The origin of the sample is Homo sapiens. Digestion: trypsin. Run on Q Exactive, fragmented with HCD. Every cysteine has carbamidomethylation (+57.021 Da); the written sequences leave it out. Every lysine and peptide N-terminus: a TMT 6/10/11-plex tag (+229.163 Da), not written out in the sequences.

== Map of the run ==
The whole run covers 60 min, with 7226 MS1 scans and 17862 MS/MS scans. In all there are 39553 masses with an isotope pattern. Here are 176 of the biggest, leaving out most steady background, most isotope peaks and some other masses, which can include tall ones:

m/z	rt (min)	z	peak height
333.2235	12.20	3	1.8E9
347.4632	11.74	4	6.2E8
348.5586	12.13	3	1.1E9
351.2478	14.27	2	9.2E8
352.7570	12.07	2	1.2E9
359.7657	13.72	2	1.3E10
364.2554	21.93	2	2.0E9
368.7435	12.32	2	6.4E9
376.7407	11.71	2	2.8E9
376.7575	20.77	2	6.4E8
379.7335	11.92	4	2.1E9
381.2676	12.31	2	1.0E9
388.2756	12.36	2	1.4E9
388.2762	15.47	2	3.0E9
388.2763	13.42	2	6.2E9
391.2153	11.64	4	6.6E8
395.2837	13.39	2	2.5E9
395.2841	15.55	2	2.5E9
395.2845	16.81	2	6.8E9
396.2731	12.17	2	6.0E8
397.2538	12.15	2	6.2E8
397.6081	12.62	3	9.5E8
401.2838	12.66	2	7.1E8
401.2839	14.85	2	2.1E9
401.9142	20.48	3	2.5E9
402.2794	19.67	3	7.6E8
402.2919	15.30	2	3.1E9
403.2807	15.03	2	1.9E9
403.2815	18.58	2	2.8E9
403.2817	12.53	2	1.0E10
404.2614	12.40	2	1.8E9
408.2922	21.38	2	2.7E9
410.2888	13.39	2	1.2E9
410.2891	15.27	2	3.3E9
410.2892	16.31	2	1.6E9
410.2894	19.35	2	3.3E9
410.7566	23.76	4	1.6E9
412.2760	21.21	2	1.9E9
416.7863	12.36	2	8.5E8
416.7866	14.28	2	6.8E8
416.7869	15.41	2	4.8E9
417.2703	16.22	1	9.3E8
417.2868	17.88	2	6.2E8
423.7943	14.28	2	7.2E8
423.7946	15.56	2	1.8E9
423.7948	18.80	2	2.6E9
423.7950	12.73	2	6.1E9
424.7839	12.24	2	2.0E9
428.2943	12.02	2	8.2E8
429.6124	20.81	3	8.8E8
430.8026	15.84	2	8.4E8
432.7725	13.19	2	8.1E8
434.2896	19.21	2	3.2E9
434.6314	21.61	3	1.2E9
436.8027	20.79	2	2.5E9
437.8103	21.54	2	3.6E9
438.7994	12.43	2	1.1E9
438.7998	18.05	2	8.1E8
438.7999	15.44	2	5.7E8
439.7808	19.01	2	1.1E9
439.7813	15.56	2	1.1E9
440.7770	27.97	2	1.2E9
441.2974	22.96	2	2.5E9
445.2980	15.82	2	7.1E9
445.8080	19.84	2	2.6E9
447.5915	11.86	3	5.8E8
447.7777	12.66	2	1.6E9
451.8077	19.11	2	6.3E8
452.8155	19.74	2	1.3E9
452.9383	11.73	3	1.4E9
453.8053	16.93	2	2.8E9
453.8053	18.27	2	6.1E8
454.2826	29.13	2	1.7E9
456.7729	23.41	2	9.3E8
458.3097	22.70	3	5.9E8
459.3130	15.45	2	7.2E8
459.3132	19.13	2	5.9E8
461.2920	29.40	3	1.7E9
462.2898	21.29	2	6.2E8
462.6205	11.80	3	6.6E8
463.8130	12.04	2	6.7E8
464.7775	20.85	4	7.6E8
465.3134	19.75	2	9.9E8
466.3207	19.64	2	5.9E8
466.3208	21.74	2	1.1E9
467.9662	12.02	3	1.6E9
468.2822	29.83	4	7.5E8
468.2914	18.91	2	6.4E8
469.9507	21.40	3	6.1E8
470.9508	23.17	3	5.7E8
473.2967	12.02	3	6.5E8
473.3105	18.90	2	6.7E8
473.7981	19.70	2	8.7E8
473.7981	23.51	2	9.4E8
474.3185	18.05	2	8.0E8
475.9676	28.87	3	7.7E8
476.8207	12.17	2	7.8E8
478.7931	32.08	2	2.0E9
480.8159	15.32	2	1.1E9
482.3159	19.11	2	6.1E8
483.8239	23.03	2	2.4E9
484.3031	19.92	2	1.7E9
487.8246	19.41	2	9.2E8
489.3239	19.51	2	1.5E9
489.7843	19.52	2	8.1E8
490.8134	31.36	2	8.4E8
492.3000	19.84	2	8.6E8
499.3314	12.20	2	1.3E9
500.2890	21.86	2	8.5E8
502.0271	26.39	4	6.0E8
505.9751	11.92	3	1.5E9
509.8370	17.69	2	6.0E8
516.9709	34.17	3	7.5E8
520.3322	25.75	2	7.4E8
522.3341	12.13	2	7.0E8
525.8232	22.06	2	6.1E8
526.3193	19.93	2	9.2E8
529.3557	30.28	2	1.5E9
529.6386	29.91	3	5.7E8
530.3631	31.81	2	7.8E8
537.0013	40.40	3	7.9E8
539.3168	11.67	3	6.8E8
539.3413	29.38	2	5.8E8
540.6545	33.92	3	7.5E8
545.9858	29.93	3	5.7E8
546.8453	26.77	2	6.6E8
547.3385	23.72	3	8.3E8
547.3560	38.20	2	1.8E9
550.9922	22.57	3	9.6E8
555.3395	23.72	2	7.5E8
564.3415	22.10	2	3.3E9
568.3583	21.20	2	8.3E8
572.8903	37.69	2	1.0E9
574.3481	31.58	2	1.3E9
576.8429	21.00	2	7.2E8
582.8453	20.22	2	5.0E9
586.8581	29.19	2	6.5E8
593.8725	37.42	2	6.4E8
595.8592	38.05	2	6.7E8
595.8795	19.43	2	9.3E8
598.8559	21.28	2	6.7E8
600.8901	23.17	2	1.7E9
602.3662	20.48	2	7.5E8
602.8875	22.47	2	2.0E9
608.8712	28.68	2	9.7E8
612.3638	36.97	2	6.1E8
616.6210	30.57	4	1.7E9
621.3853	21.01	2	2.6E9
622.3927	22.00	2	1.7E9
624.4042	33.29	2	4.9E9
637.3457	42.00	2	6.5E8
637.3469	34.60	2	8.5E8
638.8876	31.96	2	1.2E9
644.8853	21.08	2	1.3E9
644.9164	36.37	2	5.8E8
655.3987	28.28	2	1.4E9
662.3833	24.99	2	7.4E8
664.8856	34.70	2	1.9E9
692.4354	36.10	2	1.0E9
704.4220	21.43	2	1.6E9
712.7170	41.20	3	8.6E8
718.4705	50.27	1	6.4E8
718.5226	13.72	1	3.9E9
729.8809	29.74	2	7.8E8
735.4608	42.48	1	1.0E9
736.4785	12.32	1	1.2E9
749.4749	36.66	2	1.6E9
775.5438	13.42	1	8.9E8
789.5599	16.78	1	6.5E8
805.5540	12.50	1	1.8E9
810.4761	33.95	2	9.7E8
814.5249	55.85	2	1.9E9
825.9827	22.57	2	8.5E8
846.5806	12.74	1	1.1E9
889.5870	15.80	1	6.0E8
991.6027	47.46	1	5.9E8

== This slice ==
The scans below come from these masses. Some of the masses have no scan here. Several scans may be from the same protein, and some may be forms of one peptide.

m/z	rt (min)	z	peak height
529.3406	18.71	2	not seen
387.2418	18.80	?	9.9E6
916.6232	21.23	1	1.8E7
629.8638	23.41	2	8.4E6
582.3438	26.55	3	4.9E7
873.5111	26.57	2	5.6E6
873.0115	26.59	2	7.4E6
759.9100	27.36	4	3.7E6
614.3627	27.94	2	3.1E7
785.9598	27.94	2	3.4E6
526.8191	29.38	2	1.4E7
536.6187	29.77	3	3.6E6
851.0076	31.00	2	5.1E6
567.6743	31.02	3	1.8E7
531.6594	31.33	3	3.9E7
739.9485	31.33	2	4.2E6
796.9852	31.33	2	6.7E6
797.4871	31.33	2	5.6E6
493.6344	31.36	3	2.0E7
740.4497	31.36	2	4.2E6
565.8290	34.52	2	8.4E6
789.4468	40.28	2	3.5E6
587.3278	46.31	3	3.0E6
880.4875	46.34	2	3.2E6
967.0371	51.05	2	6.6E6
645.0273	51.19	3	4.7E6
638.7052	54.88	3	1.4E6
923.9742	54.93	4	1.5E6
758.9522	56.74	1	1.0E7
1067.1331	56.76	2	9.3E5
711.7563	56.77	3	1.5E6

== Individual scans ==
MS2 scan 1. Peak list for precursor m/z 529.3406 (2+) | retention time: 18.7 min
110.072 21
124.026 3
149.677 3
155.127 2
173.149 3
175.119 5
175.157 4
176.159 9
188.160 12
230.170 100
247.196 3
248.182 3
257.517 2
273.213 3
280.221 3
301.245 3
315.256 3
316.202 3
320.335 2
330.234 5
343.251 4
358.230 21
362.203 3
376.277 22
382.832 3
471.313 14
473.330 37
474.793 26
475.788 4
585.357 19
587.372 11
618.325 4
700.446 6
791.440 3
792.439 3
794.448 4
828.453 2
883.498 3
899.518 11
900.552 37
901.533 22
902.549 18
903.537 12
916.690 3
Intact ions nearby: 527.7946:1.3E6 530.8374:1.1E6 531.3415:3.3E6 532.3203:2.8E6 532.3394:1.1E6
Suggested sequence: AGAVGPK (30%); or other (70%)
From: Apolipoprotein B receptor (APOBR, Q0VD83), if the peptide is right
Peaks accounted for:
| m/z | ion |
|---|---|
| 230.170 | tag ion |
| 273.213 | a1 |
| 330.234 | a2 |
| 358.230 | b2 |
| 376.277 | y1 |
| 473.330 | y2 |
| 585.357 | b5 |

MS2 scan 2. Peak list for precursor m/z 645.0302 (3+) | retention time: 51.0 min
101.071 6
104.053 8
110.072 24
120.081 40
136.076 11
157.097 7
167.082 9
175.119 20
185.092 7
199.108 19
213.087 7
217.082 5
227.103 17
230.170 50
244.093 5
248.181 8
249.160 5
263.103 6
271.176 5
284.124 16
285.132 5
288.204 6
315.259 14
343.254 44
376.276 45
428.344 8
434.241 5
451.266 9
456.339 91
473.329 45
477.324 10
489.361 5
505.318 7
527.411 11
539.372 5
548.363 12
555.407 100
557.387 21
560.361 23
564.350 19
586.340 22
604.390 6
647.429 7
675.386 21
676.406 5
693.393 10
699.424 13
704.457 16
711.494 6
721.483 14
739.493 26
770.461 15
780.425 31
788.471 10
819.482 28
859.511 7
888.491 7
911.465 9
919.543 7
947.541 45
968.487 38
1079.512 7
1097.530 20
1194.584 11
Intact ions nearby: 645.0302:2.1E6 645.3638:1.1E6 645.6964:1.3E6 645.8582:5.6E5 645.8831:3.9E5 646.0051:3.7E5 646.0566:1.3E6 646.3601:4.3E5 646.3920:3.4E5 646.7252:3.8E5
Suggested sequence: LLVPSPEGMSEIYLR (99%)
From: Fermitin family homolog 3 (FERMT3, Q86UX7)
Peaks accounted for:
| m/z | ion |
|---|---|
| 104.053 | immonium M |
| 136.076 | immonium Y |
| 157.097 | internal-PS-CO |
| 167.082 | internal-PS-H2O |
| 175.119 | y1 |
| 185.092 | internal-PS |
| 199.108 | internal-PE-CO |
| 217.082 | internal-SE |
| 227.103 | internal-PE |
| 230.170 | tag ion |
| 271.176 | y2-NH3 |
| 284.124 | internal-PEG |
| 288.204 | y2 |
| 315.259 | a1 |
| 343.254 | b1 |
| 428.344 | a2 |
| 434.241 | y3-NH3 |
| 451.266 | y3 |
| 456.339 | b2 |
| 527.411 | a3 |
| 555.407 | b3 |
| 564.350 | y4 |
| 675.386 | y5-H2O |
| 693.393 | y5 |
| 711.494 | a5 |
| 721.483 | b5-H2O |
| 739.493 | b5 |
| 780.425 | y6 |
| 911.465 | y7 |
| 968.487 | y8 |
| 1079.512 | y9-H2O |
| 1097.530 | y9 |
| 1194.584 | y10 |

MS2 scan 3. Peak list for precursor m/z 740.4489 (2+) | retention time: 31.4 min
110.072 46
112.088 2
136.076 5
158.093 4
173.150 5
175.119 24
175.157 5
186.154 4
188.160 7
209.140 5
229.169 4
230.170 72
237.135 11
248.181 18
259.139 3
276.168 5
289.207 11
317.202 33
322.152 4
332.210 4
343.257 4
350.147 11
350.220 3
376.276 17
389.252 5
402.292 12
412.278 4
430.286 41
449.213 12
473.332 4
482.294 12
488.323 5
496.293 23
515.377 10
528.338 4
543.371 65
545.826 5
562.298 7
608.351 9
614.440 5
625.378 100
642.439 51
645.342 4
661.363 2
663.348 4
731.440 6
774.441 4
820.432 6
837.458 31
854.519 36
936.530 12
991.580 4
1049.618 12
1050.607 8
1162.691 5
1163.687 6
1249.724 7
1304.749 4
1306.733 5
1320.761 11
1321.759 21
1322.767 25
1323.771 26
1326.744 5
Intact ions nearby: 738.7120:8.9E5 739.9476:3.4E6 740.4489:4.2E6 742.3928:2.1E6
Suggested sequence: SLLVPDHVITR picked at isotope +1 (99%)
From: Adenylate kinase 4, mitochondrial (AK4, P27144)
Peaks accounted for:
| m/z | ion |
|---|---|
| 110.072 | immonium H |
| 112.088 | immonium R-NH3 |
| 158.093 | y1-NH3 |
| 175.119 | y1 |
| 209.140 | internal-HV-CO |
| 230.170 | tag ion |
| 237.135 | internal-HV |
| 259.139 | y2-NH3 |
| 276.168 | y2 |
| 289.207 | a1 |
| 317.202 | b1 |
| 350.147 | internal-PDH |
| 350.220 | internal-HVI |
| 389.252 | y3 |
| 402.292 | a2 |
| 412.278 | b2-H2O |
| 430.286 | b2 |
| 449.213 | internal-VPDH |
| 488.323 | y4 |
| 496.293 | b7++ |
| 515.377 | a3 |
| 543.371 | b3 |
| 545.826 | b8++ |
| 562.298 | internal-PDHVI |
| 608.351 | y5-NH3 |
| 614.440 | a4 |
| 625.378 | y5 |
| 642.439 | b4 |
| 663.348 | internal-PDHVIT |
| 731.440 | prec-NH3++ |
| 820.432 | y7-NH3 |
| 837.458 | y7 |
| 854.519 | b6 |
| 936.530 | y8 |
| 991.580 | b7 |
| 1049.618 | y9 |
| 1162.691 | y10 |
| 1163.687 | y10 M+1 |

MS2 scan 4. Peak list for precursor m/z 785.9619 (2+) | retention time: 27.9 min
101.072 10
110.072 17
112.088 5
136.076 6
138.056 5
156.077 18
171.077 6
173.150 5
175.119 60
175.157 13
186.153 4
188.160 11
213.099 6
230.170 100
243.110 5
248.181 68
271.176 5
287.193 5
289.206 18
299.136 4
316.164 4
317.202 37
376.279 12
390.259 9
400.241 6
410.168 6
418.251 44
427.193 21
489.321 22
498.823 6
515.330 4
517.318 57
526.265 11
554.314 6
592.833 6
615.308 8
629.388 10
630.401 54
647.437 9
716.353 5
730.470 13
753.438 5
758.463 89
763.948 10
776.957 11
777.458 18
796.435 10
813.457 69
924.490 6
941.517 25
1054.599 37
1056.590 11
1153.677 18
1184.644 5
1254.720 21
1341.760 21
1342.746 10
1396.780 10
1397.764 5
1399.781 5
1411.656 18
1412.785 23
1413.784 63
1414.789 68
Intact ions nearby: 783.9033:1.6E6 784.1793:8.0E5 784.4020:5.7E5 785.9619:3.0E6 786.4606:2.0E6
Suggested sequence: STVLQPSNQVLR (99%)
From: Vinexin (SORBS3, O60504)
Peaks accounted for:
| m/z | ion |
|---|---|
| 101.072 | immonium Q |
| 112.088 | immonium R-NH3 |
| 175.119 | y1 |
| 230.170 | tag ion |
| 243.110 | internal-NQ |
| 271.176 | y2-NH3 |
| 289.206 | a1 |
| 299.136 | internal-PSN |
| 317.202 | b1 |
| 390.259 | a2 |
| 400.241 | b2-H2O |
| 418.251 | b2 |
| 427.193 | internal-QPSN |
| 489.321 | a3 |
| 515.330 | y4 |
| 517.318 | b3 |
| 526.265 | internal-PSNQV |
| 630.401 | b4 |
| 730.470 | a5 |
| 758.463 | b5 |
| 776.957 | prec-H2O++ |
| 777.458 | prec-H2O++ M+1 |
| 796.435 | y7-NH3 |
| 813.457 | y7 |
| 924.490 | y8-NH3 |
| 941.517 | y8 |
| 1054.599 | y9 |
| 1056.590 | b8 |
| 1153.677 | y10 |
| 1184.644 | b9 |
| 1254.720 | y11 |

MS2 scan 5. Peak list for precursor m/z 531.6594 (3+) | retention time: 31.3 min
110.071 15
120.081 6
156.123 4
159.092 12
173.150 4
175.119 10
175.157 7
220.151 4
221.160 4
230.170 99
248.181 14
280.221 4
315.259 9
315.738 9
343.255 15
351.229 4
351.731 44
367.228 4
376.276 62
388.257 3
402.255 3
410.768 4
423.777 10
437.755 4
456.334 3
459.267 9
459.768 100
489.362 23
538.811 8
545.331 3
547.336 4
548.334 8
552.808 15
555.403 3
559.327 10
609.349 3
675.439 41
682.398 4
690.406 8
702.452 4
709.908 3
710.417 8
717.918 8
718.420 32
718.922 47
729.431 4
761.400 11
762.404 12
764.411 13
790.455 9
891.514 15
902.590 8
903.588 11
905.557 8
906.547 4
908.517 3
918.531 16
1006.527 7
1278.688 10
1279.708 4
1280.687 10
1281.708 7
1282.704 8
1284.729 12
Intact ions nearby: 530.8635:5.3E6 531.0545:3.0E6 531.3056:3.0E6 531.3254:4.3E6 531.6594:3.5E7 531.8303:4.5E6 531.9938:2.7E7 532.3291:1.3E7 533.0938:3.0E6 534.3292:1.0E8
Suggested sequence: KDTDWLK (99%)
From: Collectin-12 (COLEC12, Q5KU26)
Peaks accounted for:
| m/z | ion |
|---|---|
| 159.092 | immonium W |
| 230.170 | tag ion |
| 351.731 | b2++ |
| 376.276 | y1 |
| 402.255 | b3++ |
| 459.768 | b4++ |
| 489.362 | y2 |
| 552.808 | b5++ |
| 609.349 | b6++ |
| 675.439 | y3 |
| 702.452 | b2 |
| 891.514 | y5 |
| 918.531 | b4 |

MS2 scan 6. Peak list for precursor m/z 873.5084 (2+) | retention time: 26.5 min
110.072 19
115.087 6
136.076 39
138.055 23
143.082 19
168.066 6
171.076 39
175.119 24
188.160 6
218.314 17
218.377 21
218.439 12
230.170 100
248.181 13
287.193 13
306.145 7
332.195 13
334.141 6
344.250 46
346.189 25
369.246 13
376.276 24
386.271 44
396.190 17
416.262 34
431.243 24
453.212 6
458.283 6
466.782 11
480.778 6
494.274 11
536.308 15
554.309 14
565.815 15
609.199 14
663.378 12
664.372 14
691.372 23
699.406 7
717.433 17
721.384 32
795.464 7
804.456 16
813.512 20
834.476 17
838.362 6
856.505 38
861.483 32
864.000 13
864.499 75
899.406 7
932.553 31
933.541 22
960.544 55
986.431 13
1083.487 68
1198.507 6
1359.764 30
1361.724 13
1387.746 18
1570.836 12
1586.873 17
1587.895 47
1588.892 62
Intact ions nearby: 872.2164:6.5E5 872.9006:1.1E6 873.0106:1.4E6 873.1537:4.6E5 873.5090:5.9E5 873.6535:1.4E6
Suggested sequence: RPSEIVIGQCK picked at isotope +1 (99%)
From: Histidine-rich glycoprotein (HRG, P04196)
Peaks accounted for:
| m/z | ion |
|---|---|
| 230.170 | tag ion |
| 376.276 | y1 |
| 386.271 | b1 |
| 536.308 | y2 |
| 664.372 | y3 |
| 699.406 | b4 |
| 721.384 | y4 |
| 795.464 | b5-NH3 |
| 834.476 | y5 |
| 864.000 | prec-H2O++ |
| 864.499 | prec-NH3++ |
| 933.541 | y6 |
| 1359.764 | y10 |

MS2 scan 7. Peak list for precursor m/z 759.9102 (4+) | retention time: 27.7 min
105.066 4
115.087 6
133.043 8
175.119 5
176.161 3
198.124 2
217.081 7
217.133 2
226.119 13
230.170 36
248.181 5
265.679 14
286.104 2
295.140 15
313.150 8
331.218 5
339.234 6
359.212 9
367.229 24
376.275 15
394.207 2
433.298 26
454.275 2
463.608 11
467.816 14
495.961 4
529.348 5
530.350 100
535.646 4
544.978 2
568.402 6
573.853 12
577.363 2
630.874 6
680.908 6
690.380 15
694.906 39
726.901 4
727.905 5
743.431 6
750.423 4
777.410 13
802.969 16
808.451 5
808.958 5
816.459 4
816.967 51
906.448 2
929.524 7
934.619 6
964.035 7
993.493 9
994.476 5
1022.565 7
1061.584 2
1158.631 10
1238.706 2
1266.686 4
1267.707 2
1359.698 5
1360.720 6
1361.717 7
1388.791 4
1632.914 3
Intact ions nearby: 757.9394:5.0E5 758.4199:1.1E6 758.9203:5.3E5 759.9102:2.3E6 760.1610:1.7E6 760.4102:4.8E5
Suggested sequence: HPLKPDNQPFPQSVSESCPGK (99%)
From: Histidine-rich glycoprotein (HRG, P04196)
Peaks accounted for:
| m/z | ion |
|---|---|
| 133.043 | immonium C(cam) |
| 198.124 | internal-QP-CO |
| 217.081 | internal-SE |
| 226.119 | internal-QP |
| 230.170 | tag ion |
| 265.679 | y3++ |
| 295.140 | internal-PQS-H2O |
| 313.150 | internal-PQS |
| 339.234 | a1 |
| 367.229 | b1 |
| 376.275 | y1 |
| 433.298 | y2 |
| 463.608 | b8+++ |
| 467.816 | b4++ |
| 495.961 | b9+++ |
| 530.350 | y3 |
| 544.978 | b10+++ |
| 568.402 | internal-PLK |
| 573.853 | b6++ |
| 577.363 | b3 |
| 630.874 | b7++ |
| 690.380 | y4 |
| 694.906 | b8++ |
| 743.431 | b9++ |
| 777.410 | y5 |
| 808.451 | b10-NH3++ |
| 808.958 | b10-NH3++ M+1 |
| 816.967 | b10++ |
| 906.448 | y6 |
| 929.524 | b12++ |
| 934.619 | b4 |
| 964.035 | b13-H2O++ |
| 993.493 | y7 |
| 994.476 | y16-H2O++ |
| 1022.565 | b14++ |
| 1388.791 | b8 |
| 1632.914 | b10 |

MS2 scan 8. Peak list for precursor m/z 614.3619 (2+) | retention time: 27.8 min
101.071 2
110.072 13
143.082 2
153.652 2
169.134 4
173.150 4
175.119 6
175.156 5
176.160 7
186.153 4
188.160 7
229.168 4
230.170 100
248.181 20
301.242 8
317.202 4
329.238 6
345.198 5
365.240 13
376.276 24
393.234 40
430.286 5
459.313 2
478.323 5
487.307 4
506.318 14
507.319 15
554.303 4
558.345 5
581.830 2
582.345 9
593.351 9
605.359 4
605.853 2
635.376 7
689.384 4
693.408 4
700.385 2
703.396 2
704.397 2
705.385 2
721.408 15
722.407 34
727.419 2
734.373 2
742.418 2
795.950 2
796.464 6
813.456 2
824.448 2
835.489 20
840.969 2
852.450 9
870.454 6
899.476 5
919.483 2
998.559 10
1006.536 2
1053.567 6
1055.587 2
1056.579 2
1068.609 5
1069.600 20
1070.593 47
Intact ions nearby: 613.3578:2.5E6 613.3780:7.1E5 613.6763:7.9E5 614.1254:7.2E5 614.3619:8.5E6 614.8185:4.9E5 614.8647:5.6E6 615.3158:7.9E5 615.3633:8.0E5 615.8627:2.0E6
Suggested sequence: VSAAMYK (90%)
From: Cytoplasmic FMR1-interacting protein 1 (CYFIP1, Q7L576)
Peaks accounted for:
| m/z | ion |
|---|---|
| 230.170 | tag ion |
| 301.242 | a1 |
| 329.238 | b1 |
| 376.276 | y1 |
| 459.313 | a3 |
| 487.307 | b3 |
| 558.345 | b4 |
| 605.359 | prec-H2O++ |
| 605.853 | prec-NH3++ |
| 689.384 | b5 |
| 824.448 | a6 |
| 852.450 | b6 |

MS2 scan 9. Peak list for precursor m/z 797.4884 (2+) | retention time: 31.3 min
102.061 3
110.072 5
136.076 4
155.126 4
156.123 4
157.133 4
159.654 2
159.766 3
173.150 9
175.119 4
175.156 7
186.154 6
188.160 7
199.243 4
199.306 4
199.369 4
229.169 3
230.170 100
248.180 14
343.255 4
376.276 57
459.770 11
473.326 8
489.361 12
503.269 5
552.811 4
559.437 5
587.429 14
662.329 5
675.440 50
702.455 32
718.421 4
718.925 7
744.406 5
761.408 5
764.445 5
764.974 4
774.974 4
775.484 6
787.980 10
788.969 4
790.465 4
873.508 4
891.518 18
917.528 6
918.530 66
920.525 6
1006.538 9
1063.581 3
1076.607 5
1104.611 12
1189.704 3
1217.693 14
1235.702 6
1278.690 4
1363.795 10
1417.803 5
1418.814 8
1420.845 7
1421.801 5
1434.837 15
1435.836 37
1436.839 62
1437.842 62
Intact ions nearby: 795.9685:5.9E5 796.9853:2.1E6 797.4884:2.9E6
Suggested sequence: KDTDWLK picked at isotope +1 (99%)
From: Collectin-12 (COLEC12, Q5KU26)
Peaks accounted for:
| m/z | ion |
|---|---|
| 230.170 | tag ion |
| 376.276 | y1 |
| 459.770 | b4++ |
| 489.361 | y2 |
| 552.811 | b5++ |
| 559.437 | a1 |
| 587.429 | b1 |
| 675.440 | y3 |
| 702.455 | b2 |
| 787.980 | prec-H2O++ |
| 790.465 | y4 |
| 873.508 | y5-H2O |
| 891.518 | y5 |
| 918.530 | b4 |
| 1006.538 | y6 |
| 1104.611 | b5 |
| 1189.704 | a6 |
| 1217.693 | b6 |

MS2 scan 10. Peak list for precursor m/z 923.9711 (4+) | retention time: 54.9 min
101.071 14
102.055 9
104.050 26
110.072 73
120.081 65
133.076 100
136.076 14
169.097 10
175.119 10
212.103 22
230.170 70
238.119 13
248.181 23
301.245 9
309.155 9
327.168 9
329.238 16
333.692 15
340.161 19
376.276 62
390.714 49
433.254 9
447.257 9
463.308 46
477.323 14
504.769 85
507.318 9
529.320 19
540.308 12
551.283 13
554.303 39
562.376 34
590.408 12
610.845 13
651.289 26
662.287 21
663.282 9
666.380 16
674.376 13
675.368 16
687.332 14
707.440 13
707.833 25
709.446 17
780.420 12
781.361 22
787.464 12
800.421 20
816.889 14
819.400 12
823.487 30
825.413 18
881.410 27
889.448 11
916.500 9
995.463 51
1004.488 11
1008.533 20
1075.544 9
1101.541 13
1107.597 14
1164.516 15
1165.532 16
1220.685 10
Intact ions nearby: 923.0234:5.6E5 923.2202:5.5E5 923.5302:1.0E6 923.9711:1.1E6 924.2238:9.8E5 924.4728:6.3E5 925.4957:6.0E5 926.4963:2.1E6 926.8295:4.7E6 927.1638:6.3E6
Suggested sequence: QGSTTDNACHLFAELDPN[Deamidated]QPASAIVNFVSK picked at isotope +2 (60%); or QGSTTDNACHLFAELDPNQ[Deamidated]PASAIVNFVSK picked at isotope +2 (20%); or QGSTTDNACHLFAELDPNQPASAIVNFVSK picked at isotope +3 (10%)
A deamidated peptide is hard to tell from a heavier isotope of the unmodified one.
From: Tensin-1 (TNS1, Q9HBL0)
Fragments explained for the first candidate:
| m/z | ion |
|---|---|
| 101.071 | immonium Q |
| 102.055 | immonium E |
| 110.072 | immonium H |
| 120.081 | immonium F |
| 230.170 | tag ion |
| 327.168 | internal-PASA |
| 376.276 | y1 |
| 463.308 | y2 |
| 562.376 | y3 |
| 651.289 | b10++ |
| 707.833 | b11++ |
| 709.446 | y4 |
| 781.361 | b12++ |
| 816.889 | b13++ |
| 819.400 | b6 |
| 823.487 | y5 |
| 881.410 | b14++ |
| 995.463 | b16++ |
| 1004.488 | b8 |
| 1164.516 | b9 |
| 1165.532 | b19++ |

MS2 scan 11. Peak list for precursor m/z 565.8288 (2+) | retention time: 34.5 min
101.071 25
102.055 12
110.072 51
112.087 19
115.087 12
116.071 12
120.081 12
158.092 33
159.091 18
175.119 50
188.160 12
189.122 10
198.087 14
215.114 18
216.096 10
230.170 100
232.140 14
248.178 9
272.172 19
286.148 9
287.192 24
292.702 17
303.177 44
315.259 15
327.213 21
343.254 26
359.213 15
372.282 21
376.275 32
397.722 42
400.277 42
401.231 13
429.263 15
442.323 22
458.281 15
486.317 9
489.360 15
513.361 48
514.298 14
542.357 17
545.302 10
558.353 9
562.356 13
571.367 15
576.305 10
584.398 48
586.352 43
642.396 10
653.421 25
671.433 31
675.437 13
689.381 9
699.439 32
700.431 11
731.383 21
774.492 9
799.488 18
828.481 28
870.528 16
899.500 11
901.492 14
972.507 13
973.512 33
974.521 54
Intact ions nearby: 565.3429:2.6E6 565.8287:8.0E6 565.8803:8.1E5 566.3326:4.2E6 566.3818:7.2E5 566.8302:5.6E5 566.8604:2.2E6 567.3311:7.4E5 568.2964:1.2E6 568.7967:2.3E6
Suggested sequence: GIWLEAGR (99%)
From: Talin-2 (TLN2, Q9Y4G6)
Peaks accounted for:
| m/z | ion |
|---|---|
| 102.055 | immonium E |
| 112.087 | immonium R-NH3 |
| 158.092 | y1-NH3 |
| 159.091 | immonium W |
| 175.119 | y1 |
| 215.114 | y2-NH3 |
| 230.170 | tag ion |
| 232.140 | y2 |
| 286.148 | y3-NH3 |
| 287.192 | b1 |
| 303.177 | y3 |
| 372.282 | a2 |
| 400.277 | b2 |
| 545.302 | y5 |
| 586.352 | b3 |
| 699.439 | b4 |
| 731.383 | y6 |
| 828.481 | b5 |

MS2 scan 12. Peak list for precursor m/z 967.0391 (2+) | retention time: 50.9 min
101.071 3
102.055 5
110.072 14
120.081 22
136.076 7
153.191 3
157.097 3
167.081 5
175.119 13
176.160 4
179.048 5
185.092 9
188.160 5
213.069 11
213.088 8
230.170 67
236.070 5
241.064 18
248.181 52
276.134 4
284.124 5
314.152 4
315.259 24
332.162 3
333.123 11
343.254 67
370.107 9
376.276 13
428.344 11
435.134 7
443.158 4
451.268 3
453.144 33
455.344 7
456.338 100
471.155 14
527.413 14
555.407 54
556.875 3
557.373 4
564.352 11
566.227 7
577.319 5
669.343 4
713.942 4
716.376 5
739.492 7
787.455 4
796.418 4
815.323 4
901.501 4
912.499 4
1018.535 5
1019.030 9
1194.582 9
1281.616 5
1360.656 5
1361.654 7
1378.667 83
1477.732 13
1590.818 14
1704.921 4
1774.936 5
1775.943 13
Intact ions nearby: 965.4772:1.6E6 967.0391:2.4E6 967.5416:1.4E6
Same neutral mass as scan 2, at another charge and at about the same time. Recurring here: that scan's b1, b2, b3, b5, y1, y3, y4 and y10.
Suggested sequence: LLVPSPEGMSEIYLR (99%)
From: Fermitin family homolog 3 (FERMT3, Q86UX7)
Peaks accounted for:
| m/z | ion |
|---|---|
| 102.055 | immonium E |
| 136.076 | immonium Y |
| 157.097 | internal-PS-CO |
| 167.081 | internal-PS-H2O |
| 175.119 | y1 |
| 185.092 | internal-PS |
| 230.170 | tag ion |
| 284.124 | internal-PEG |
| 315.259 | a1 |
| 343.254 | b1 |
| 428.344 | a2 |
| 451.268 | y3 |
| 456.338 | b2 |
| 527.413 | a3 |
| 555.407 | b3 |
| 564.352 | y4 |
| 739.492 | b5 |
| 1194.582 | y10 |
| 1281.616 | y11 |
| 1360.656 | y12-H2O |
| 1361.654 | y12-H2O M+1 |
| 1378.667 | y12 |
| 1477.732 | y13 |
| 1590.818 | y14 |

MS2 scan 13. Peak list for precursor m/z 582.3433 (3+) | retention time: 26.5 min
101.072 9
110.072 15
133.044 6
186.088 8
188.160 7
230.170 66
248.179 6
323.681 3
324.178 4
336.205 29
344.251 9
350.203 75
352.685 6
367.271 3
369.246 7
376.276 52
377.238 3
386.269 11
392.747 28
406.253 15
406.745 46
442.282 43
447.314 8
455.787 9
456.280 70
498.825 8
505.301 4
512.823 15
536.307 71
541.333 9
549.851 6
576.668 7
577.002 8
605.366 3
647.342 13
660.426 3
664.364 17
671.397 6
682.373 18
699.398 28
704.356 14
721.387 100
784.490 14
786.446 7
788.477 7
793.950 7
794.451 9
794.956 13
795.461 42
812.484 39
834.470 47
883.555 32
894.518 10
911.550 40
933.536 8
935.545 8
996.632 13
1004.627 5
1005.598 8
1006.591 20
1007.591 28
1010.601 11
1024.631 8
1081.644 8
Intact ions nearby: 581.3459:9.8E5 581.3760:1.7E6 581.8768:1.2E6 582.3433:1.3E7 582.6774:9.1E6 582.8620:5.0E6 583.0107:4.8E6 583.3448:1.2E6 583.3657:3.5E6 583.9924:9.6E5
Suggested sequence: RPSEIVIGQCK (99%)
From: Histidine-rich glycoprotein (HRG, P04196)
Peaks accounted for:
| m/z | ion |
|---|---|
| 101.072 | immonium Q |
| 133.044 | immonium C(cam) |
| 186.088 | internal-GQ |
| 230.170 | tag ion |
| 350.203 | b4++ |
| 352.685 | y4-NH3++ |
| 376.276 | y1 |
| 386.269 | b1 |
| 406.745 | b5++ |
| 456.280 | b6++ |
| 512.823 | b7++ |
| 536.307 | y2 |
| 541.333 | b8++ |
| 576.668 | prec-NH3+++ |
| 577.002 | prec-NH3+++ M+1 |
| 605.366 | b9++ |
| 647.342 | y3-NH3 |
| 664.364 | y3 |
| 682.373 | b4-NH3 |
| 699.398 | b4 |
| 704.356 | y4-NH3 |
| 721.387 | y4 |
| 784.490 | a5 |
| 795.461 | b5-NH3 |
| 812.484 | b5 |
| 834.470 | y5 |
| 883.555 | a6 |
| 894.518 | b6-NH3 |
| 911.550 | b6 |
| 933.536 | y6 |
| 1024.631 | b7 |

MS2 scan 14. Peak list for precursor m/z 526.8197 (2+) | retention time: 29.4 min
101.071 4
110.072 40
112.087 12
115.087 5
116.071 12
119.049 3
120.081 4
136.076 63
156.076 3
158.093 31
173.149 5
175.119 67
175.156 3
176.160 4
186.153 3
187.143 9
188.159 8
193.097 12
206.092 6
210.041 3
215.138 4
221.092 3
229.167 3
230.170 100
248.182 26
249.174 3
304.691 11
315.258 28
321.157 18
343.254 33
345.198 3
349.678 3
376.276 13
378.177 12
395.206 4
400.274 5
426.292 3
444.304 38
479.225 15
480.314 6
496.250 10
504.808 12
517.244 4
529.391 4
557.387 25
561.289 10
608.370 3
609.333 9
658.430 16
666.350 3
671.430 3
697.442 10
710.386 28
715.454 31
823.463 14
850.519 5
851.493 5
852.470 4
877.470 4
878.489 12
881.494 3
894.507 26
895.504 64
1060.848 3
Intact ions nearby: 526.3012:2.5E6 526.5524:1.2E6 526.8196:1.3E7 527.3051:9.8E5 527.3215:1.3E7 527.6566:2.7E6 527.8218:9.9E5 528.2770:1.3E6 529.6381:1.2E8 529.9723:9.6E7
Suggested sequence: ITITGYR (99%)
From: BOS complex subunit NOMO1 (NOMO1, Q15155) (or a close relative)
Peaks accounted for:
| m/z | ion |
|---|---|
| 112.087 | immonium R-NH3 |
| 136.076 | immonium Y |
| 158.093 | y1-NH3 |
| 175.119 | y1 |
| 187.143 | internal-TI-CO |
| 193.097 | internal-GY-CO |
| 215.138 | internal-TI |
| 221.092 | internal-GY |
| 230.170 | tag ion |
| 315.258 | a1 |
| 321.157 | y2-NH3 |
| 343.254 | b1 |
| 378.177 | y3-NH3 |
| 395.206 | y3 |
| 426.292 | b2-H2O |
| 444.304 | b2 |
| 479.225 | y4-NH3 |
| 496.250 | y4 |
| 529.391 | a3 |
| 557.387 | b3 |
| 609.333 | y5 |
| 658.430 | b4 |
| 697.442 | b5-H2O |
| 710.386 | y6 |
| 715.454 | b5 |

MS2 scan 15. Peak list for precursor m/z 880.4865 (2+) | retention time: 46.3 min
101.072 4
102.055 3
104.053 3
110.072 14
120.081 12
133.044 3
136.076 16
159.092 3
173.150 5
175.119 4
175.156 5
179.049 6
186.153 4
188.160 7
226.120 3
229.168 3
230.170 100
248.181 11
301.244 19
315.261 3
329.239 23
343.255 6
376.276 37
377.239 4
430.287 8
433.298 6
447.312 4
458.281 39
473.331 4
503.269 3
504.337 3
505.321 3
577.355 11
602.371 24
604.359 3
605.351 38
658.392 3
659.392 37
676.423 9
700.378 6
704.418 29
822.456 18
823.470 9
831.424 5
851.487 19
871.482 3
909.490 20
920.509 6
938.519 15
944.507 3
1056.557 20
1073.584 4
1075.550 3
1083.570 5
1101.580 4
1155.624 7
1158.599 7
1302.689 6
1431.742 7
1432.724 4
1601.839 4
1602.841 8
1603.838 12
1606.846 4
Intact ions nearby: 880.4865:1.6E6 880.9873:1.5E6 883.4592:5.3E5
Suggested sequence: VEFVFSYGPEK (99%)
From: Tensin-1 (TNS1, Q9HBL0)
Peaks accounted for:
| m/z | ion |
|---|---|
| 102.055 | immonium E |
| 120.081 | immonium F |
| 136.076 | immonium Y |
| 230.170 | tag ion |
| 301.244 | a1 |
| 329.239 | b1 |
| 376.276 | y1 |
| 430.287 | a2 |
| 458.281 | b2 |
| 505.321 | y2 |
| 577.355 | a3 |
| 602.371 | y3 |
| 605.351 | b3 |
| 659.392 | y4 |
| 676.423 | a4 |
| 704.418 | b4 |
| 822.456 | y5 |
| 851.487 | b5 |
| 871.482 | prec-H2O++ |
| 909.490 | y6 |
| 920.509 | b6-H2O |
| 938.519 | b6 |
| 1056.557 | y7 |
| 1073.584 | a7 |
| 1083.570 | b7-H2O |
| 1101.580 | b7 |
| 1155.624 | y8 |
| 1158.599 | b8 |
| 1302.689 | y9 |
| 1431.742 | y10 |

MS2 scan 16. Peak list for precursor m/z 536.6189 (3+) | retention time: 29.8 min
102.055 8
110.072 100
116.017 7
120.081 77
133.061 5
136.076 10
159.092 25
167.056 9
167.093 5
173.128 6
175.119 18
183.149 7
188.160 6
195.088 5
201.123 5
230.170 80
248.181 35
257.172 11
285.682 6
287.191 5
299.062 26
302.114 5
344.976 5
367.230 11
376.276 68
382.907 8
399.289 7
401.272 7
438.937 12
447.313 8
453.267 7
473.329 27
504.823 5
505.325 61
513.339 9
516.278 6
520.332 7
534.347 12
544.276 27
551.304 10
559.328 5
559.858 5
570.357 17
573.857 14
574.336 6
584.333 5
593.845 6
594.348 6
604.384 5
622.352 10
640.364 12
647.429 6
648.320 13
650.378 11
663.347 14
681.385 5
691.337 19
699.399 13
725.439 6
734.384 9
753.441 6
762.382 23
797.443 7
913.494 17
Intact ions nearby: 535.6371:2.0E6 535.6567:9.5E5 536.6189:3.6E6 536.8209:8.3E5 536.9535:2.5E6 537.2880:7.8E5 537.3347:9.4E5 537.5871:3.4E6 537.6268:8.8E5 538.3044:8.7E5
Suggested sequence: GPCFAFEGHK (99%)
From: Vacuolar protein sorting-associated protein 11 homolog (VPS11, Q9H270)
Peaks accounted for:
| m/z | ion |
|---|---|
| 102.055 | immonium E |
| 110.072 | immonium H |
| 120.081 | immonium F |
| 230.170 | tag ion |
| 257.172 | y2++ |
| 285.682 | y3++ |
| 287.191 | b1 |
| 376.276 | y1 |
| 513.339 | y2 |
| 516.278 | a3 |
| 544.276 | b3 |
| 570.357 | y3 |
| 663.347 | a4 |
| 681.385 | y4-H2O |
| 691.337 | b4 |
| 699.399 | y4 |
| 734.384 | a5 |
| 762.382 | b5 |

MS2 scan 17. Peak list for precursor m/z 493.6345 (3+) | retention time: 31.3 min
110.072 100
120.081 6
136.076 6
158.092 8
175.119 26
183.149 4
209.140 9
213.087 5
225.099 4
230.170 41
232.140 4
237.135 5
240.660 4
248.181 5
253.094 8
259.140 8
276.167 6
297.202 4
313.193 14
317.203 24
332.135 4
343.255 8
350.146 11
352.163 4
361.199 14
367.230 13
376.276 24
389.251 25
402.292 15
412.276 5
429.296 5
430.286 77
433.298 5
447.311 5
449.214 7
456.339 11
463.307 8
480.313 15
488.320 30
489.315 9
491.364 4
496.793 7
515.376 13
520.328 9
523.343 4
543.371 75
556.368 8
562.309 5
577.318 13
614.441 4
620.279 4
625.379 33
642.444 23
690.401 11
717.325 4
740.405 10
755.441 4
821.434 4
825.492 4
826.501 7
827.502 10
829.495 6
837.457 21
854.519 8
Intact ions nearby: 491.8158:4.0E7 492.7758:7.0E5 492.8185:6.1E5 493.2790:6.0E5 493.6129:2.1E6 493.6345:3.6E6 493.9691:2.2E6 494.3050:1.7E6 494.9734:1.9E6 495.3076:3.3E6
Suggested sequence: SLLVPDHVITR (99%)
From: Adenylate kinase 4, mitochondrial (AK4, P27144)
Peaks accounted for:
| m/z | ion |
|---|---|
| 110.072 | immonium H |
| 158.092 | y1-NH3 |
| 175.119 | y1 |
| 209.140 | internal-HV-CO |
| 213.087 | internal-PD |
| 225.099 | internal-DH-CO |
| 230.170 | tag ion |
| 237.135 | internal-HV |
| 253.094 | internal-DH |
| 259.140 | y2-NH3 |
| 276.167 | y2 |
| 313.193 | y5++ |
| 317.203 | b1 |
| 350.146 | internal-PDH |
| 352.163 | internal-DHV |
| 389.251 | y3 |
| 402.292 | a2 |
| 412.276 | b2-H2O |
| 430.286 | b2 |
| 449.214 | internal-VPDH |
| 488.320 | y4 |
| 515.376 | a3 |
| 543.371 | b3 |
| 614.441 | a4 |
| 625.379 | y5 |
| 642.444 | b4 |
| 740.405 | y6 |
| 837.457 | y7 |
| 854.519 | b6 |

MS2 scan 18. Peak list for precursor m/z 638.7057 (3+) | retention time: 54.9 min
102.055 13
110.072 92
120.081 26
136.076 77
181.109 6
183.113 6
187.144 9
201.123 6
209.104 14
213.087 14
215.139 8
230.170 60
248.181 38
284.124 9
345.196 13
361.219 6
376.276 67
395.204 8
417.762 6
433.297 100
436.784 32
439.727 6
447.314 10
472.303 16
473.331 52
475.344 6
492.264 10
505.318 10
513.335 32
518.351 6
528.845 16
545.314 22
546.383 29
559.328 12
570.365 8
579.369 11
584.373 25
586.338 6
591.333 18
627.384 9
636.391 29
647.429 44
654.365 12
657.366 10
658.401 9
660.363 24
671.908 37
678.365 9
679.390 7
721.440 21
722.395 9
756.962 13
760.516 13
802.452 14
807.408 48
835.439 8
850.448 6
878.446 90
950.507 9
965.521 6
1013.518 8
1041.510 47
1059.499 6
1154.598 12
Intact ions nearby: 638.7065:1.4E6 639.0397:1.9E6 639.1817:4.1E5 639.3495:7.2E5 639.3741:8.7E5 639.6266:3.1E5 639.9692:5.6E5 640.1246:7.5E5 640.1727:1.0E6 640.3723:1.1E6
Suggested sequence: DFVSEAYLITLGK (80%); or DFVSEAYLLTLGK (15%)
Leucine and isoleucine cannot be told apart here.
From: Cytoplasmic FMR1-interacting protein 1 (CYFIP1, Q7L576) (or a close relative)
Fragments explained for the first candidate:
| m/z | ion |
|---|---|
| 102.055 | immonium E |
| 120.081 | immonium F |
| 136.076 | immonium Y |
| 187.144 | internal-IT-CO |
| 215.139 | internal-IT |
| 230.170 | tag ion |
| 345.196 | b1 |
| 376.276 | y1 |
| 433.297 | y2 |
| 492.264 | b2 |
| 546.383 | y3 |
| 591.333 | b3 |
| 647.429 | y4 |
| 678.365 | b4 |
| 760.516 | y5 |
| 807.408 | b5 |
| 850.448 | a6 |
| 878.446 | b6 |
| 1013.518 | a7 |
| 1041.510 | b7 |
| 1154.598 | b8 |

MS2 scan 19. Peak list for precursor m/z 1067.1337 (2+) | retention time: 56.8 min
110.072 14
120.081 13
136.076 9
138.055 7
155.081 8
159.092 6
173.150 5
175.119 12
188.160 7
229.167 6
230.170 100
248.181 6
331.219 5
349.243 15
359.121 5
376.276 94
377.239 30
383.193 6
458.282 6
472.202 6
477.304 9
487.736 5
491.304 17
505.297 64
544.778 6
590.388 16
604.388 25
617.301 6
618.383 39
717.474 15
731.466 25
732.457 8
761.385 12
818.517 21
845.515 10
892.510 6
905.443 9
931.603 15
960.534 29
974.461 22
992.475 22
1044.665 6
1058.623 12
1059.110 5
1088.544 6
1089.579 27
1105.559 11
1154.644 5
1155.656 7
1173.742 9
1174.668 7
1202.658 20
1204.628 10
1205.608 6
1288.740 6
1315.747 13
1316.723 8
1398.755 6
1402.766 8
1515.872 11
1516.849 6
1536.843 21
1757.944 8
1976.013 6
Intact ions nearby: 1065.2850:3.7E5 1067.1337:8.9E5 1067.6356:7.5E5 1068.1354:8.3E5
Suggested sequence: FQILNDEIITILDK (99%)
From: Cytoplasmic FMR1-interacting protein 1 (CYFIP1, Q7L576)
Peaks accounted for:
| m/z | ion |
|---|---|
| 120.081 | immonium F |
| 230.170 | tag ion |
| 349.243 | a1 |
| 359.121 | internal-NDE |
| 376.276 | y1 |
| 377.239 | b1 |
| 472.202 | internal-LNDE |
| 477.304 | a2 |
| 491.304 | y2 |
| 505.297 | b2 |
| 590.388 | a3 |
| 604.388 | y3 |
| 618.383 | b3 |
| 717.474 | y4 |
| 731.466 | b4 |
| 818.517 | y5 |
| 845.515 | b5 |
| 931.603 | y6 |
| 960.534 | b6 |
| 1058.623 | prec-NH3++ |
| 1089.579 | b7 |
| 1173.742 | y8 |
| 1174.668 | a8 |
| 1202.658 | b8 |
| 1315.747 | b9 |
| 1515.872 | y11 |

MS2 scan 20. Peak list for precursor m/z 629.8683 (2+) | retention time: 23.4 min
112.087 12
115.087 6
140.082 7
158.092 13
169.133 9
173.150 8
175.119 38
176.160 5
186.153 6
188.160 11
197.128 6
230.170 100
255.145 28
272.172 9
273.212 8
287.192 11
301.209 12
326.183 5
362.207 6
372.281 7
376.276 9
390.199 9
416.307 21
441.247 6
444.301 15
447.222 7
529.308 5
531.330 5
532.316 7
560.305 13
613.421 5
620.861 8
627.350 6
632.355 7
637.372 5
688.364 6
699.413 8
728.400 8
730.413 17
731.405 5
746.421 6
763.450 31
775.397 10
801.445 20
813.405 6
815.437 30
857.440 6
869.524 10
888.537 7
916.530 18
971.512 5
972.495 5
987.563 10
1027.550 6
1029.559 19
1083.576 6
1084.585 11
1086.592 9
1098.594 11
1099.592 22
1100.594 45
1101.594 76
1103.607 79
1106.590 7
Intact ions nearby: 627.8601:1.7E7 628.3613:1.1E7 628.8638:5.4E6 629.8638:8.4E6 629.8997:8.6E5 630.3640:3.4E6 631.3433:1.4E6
Suggested sequence: MAAARPSLGR (30%); or other (70%)
From: Isochorismatase domain-containing protein 2 (ISOC2, Q96AB3), if the peptide is right
Peaks accounted for:
| m/z | ion |
|---|---|
| 112.087 | immonium R-NH3 |
| 158.092 | y1-NH3 |
| 175.119 | y1 |
| 230.170 | tag ion |
| 441.247 | y9-NH3++ |
| 529.308 | y5 |
| 620.861 | prec-H2O++ |
| 730.413 | b5 |

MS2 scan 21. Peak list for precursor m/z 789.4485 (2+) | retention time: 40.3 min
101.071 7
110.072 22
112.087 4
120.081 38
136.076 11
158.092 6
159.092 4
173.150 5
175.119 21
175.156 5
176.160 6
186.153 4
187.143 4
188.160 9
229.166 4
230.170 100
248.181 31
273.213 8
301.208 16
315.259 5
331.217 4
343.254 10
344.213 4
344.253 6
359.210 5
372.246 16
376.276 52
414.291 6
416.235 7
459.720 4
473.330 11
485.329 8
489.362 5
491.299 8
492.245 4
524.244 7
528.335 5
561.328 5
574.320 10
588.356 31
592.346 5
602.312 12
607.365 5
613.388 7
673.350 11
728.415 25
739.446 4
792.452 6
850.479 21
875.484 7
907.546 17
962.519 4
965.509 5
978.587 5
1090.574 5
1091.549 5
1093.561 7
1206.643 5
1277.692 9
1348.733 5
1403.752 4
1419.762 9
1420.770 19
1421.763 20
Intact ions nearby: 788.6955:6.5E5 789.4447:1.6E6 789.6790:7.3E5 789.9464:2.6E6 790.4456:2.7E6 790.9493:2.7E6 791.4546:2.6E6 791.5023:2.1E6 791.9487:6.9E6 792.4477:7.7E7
Suggested sequence: AALQDFSQVTLR (99%)
From: Cytoplasmic FMR1-interacting protein 1 (CYFIP1, Q7L576)
Peaks accounted for:
| m/z | ion |
|---|---|
| 101.071 | immonium Q |
| 112.087 | immonium R-NH3 |
| 120.081 | immonium F |
| 158.092 | y1-NH3 |
| 175.119 | y1 |
| 230.170 | tag ion |
| 273.213 | a1 |
| 301.208 | b1 |
| 344.253 | a2 |
| 372.246 | b2 |
| 485.329 | b3 |
| 613.388 | b4 |
| 728.415 | b5 |
| 850.479 | y7 |
| 875.484 | b6 |
| 962.519 | b7 |
| 965.509 | y8 |
| 1090.574 | b8 |
| 1093.561 | y9 |
| 1206.643 | y10 |
| 1277.692 | y11 |

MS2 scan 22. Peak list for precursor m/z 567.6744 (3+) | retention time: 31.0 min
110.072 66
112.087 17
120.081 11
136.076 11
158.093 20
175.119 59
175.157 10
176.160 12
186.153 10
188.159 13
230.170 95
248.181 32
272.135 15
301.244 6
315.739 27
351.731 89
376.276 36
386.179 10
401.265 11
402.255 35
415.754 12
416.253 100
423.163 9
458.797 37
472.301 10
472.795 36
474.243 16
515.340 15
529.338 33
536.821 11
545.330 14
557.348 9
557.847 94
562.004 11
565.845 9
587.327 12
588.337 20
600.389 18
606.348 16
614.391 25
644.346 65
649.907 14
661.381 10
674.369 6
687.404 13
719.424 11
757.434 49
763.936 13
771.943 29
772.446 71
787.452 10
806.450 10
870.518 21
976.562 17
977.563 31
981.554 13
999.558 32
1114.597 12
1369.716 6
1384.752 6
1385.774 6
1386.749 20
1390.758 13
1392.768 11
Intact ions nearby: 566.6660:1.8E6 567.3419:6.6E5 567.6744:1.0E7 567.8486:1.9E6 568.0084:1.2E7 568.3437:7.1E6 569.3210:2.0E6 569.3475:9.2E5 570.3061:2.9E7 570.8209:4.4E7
Suggested sequence: KDEILGIANNR (99%)
From: Fermitin family homolog 3 (FERMT3, Q86UX7)
Peaks accounted for:
| m/z | ion |
|---|---|
| 112.087 | immonium R-NH3 |
| 158.093 | y1-NH3 |
| 175.119 | y1 |
| 230.170 | tag ion |
| 272.135 | y2-NH3 |
| 351.731 | b2++ |
| 386.179 | y3-NH3 |
| 416.253 | b3++ |
| 472.795 | b4++ |
| 474.243 | y4 |
| 529.338 | b5++ |
| 557.847 | b6++ |
| 562.004 | prec-NH3+++ |
| 587.327 | y5 |
| 614.391 | b7++ |
| 644.346 | y6 |
| 649.907 | b8++ |
| 757.434 | y7 |
| 870.518 | y8 |
| 981.554 | y9-H2O |
| 999.558 | y9 |
| 1114.597 | y10 |

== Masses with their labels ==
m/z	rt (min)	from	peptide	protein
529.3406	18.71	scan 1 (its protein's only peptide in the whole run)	AGAVGPK (only a guess)	APOBR, if the peptide is right (rests on one peptide)
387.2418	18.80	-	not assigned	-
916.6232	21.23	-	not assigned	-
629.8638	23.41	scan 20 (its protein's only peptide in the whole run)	MAAARPSLGR (only a guess)	ISOC2, if the peptide is right (rests on one peptide)
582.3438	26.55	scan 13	RPSEIVIGQCK	HRG
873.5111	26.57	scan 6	RPSEIVIGQCK picked at isotope +1	HRG
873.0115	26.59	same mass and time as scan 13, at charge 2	RPSEIVIGQCK	HRG
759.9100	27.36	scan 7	HPLKPDNQPFPQSVSESCPGK	HRG
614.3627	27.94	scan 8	VSAAMYK	CYFIP1
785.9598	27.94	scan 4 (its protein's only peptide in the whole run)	STVLQPSNQVLR	SORBS3 (rests on one peptide)
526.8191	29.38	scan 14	ITITGYR	NOMO1 (or a close relative)
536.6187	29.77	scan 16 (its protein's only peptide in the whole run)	GPCFAFEGHK	VPS11 (rests on one peptide)
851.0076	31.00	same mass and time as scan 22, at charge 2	KDEILGIANNR	FERMT3
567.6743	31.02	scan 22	KDEILGIANNR	FERMT3
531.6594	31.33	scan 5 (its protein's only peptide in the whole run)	KDTDWLK	COLEC12 (rests on one peptide)
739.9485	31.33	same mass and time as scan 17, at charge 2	SLLVPDHVITR	AK4
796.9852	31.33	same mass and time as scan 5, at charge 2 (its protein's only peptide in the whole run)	KDTDWLK	COLEC12 (rests on one peptide)
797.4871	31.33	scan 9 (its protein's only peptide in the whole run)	KDTDWLK picked at isotope +1	COLEC12 (rests on one peptide)
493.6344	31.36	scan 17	SLLVPDHVITR	AK4
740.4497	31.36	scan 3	SLLVPDHVITR picked at isotope +1	AK4
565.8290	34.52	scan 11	GIWLEAGR	TLN2
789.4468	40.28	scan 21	AALQDFSQVTLR	CYFIP1
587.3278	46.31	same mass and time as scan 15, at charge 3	VEFVFSYGPEK	TNS1
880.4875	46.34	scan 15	VEFVFSYGPEK	TNS1
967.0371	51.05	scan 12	LLVPSPEGMSEIYLR	FERMT3
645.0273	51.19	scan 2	LLVPSPEGMSEIYLR	FERMT3
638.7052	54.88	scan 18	DFVSEAYLITLGK (I or L uncertain)	CYFIP1 (or a close relative)
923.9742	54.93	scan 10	QGSTTDNACHLFAELDPN[Deamidated]QPASAIVNFVSK picked at isotope +2 (uncertain)	TNS1
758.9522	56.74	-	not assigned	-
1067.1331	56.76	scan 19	FQILNDEIITILDK	CYFIP1
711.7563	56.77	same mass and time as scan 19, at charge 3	FQILNDEIITILDK	CYFIP1

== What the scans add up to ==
- Scans 2, 12 and 22: 2 peptides of Fermitin family homolog 3 (FERMT3, Q86UX7). These scans cover residues 424-438 and 567-577 of its 667 residues.
- Scans 6, 7 and 13: 2 peptides of Histidine-rich glycoprotein (HRG, P04196). These scans cover residues 96-106 and 487-507 of its 525 residues.
- Scans 8, 18, 19 and 21: 4 peptides of Cytoplasmic FMR1-interacting protein 1 (CYFIP1, Q7L576). These scans cover residues 151-163, 482-493, 772-778 and 1211-1224 of its 1253 residues. 1 of the peptides could also come from a close relative.
- Scans 10 and 15: 2 peptides of Tensin-1 (TNS1, Q9HBL0). These scans cover residues 425-435 and 1801-1830 of its 1839 residues.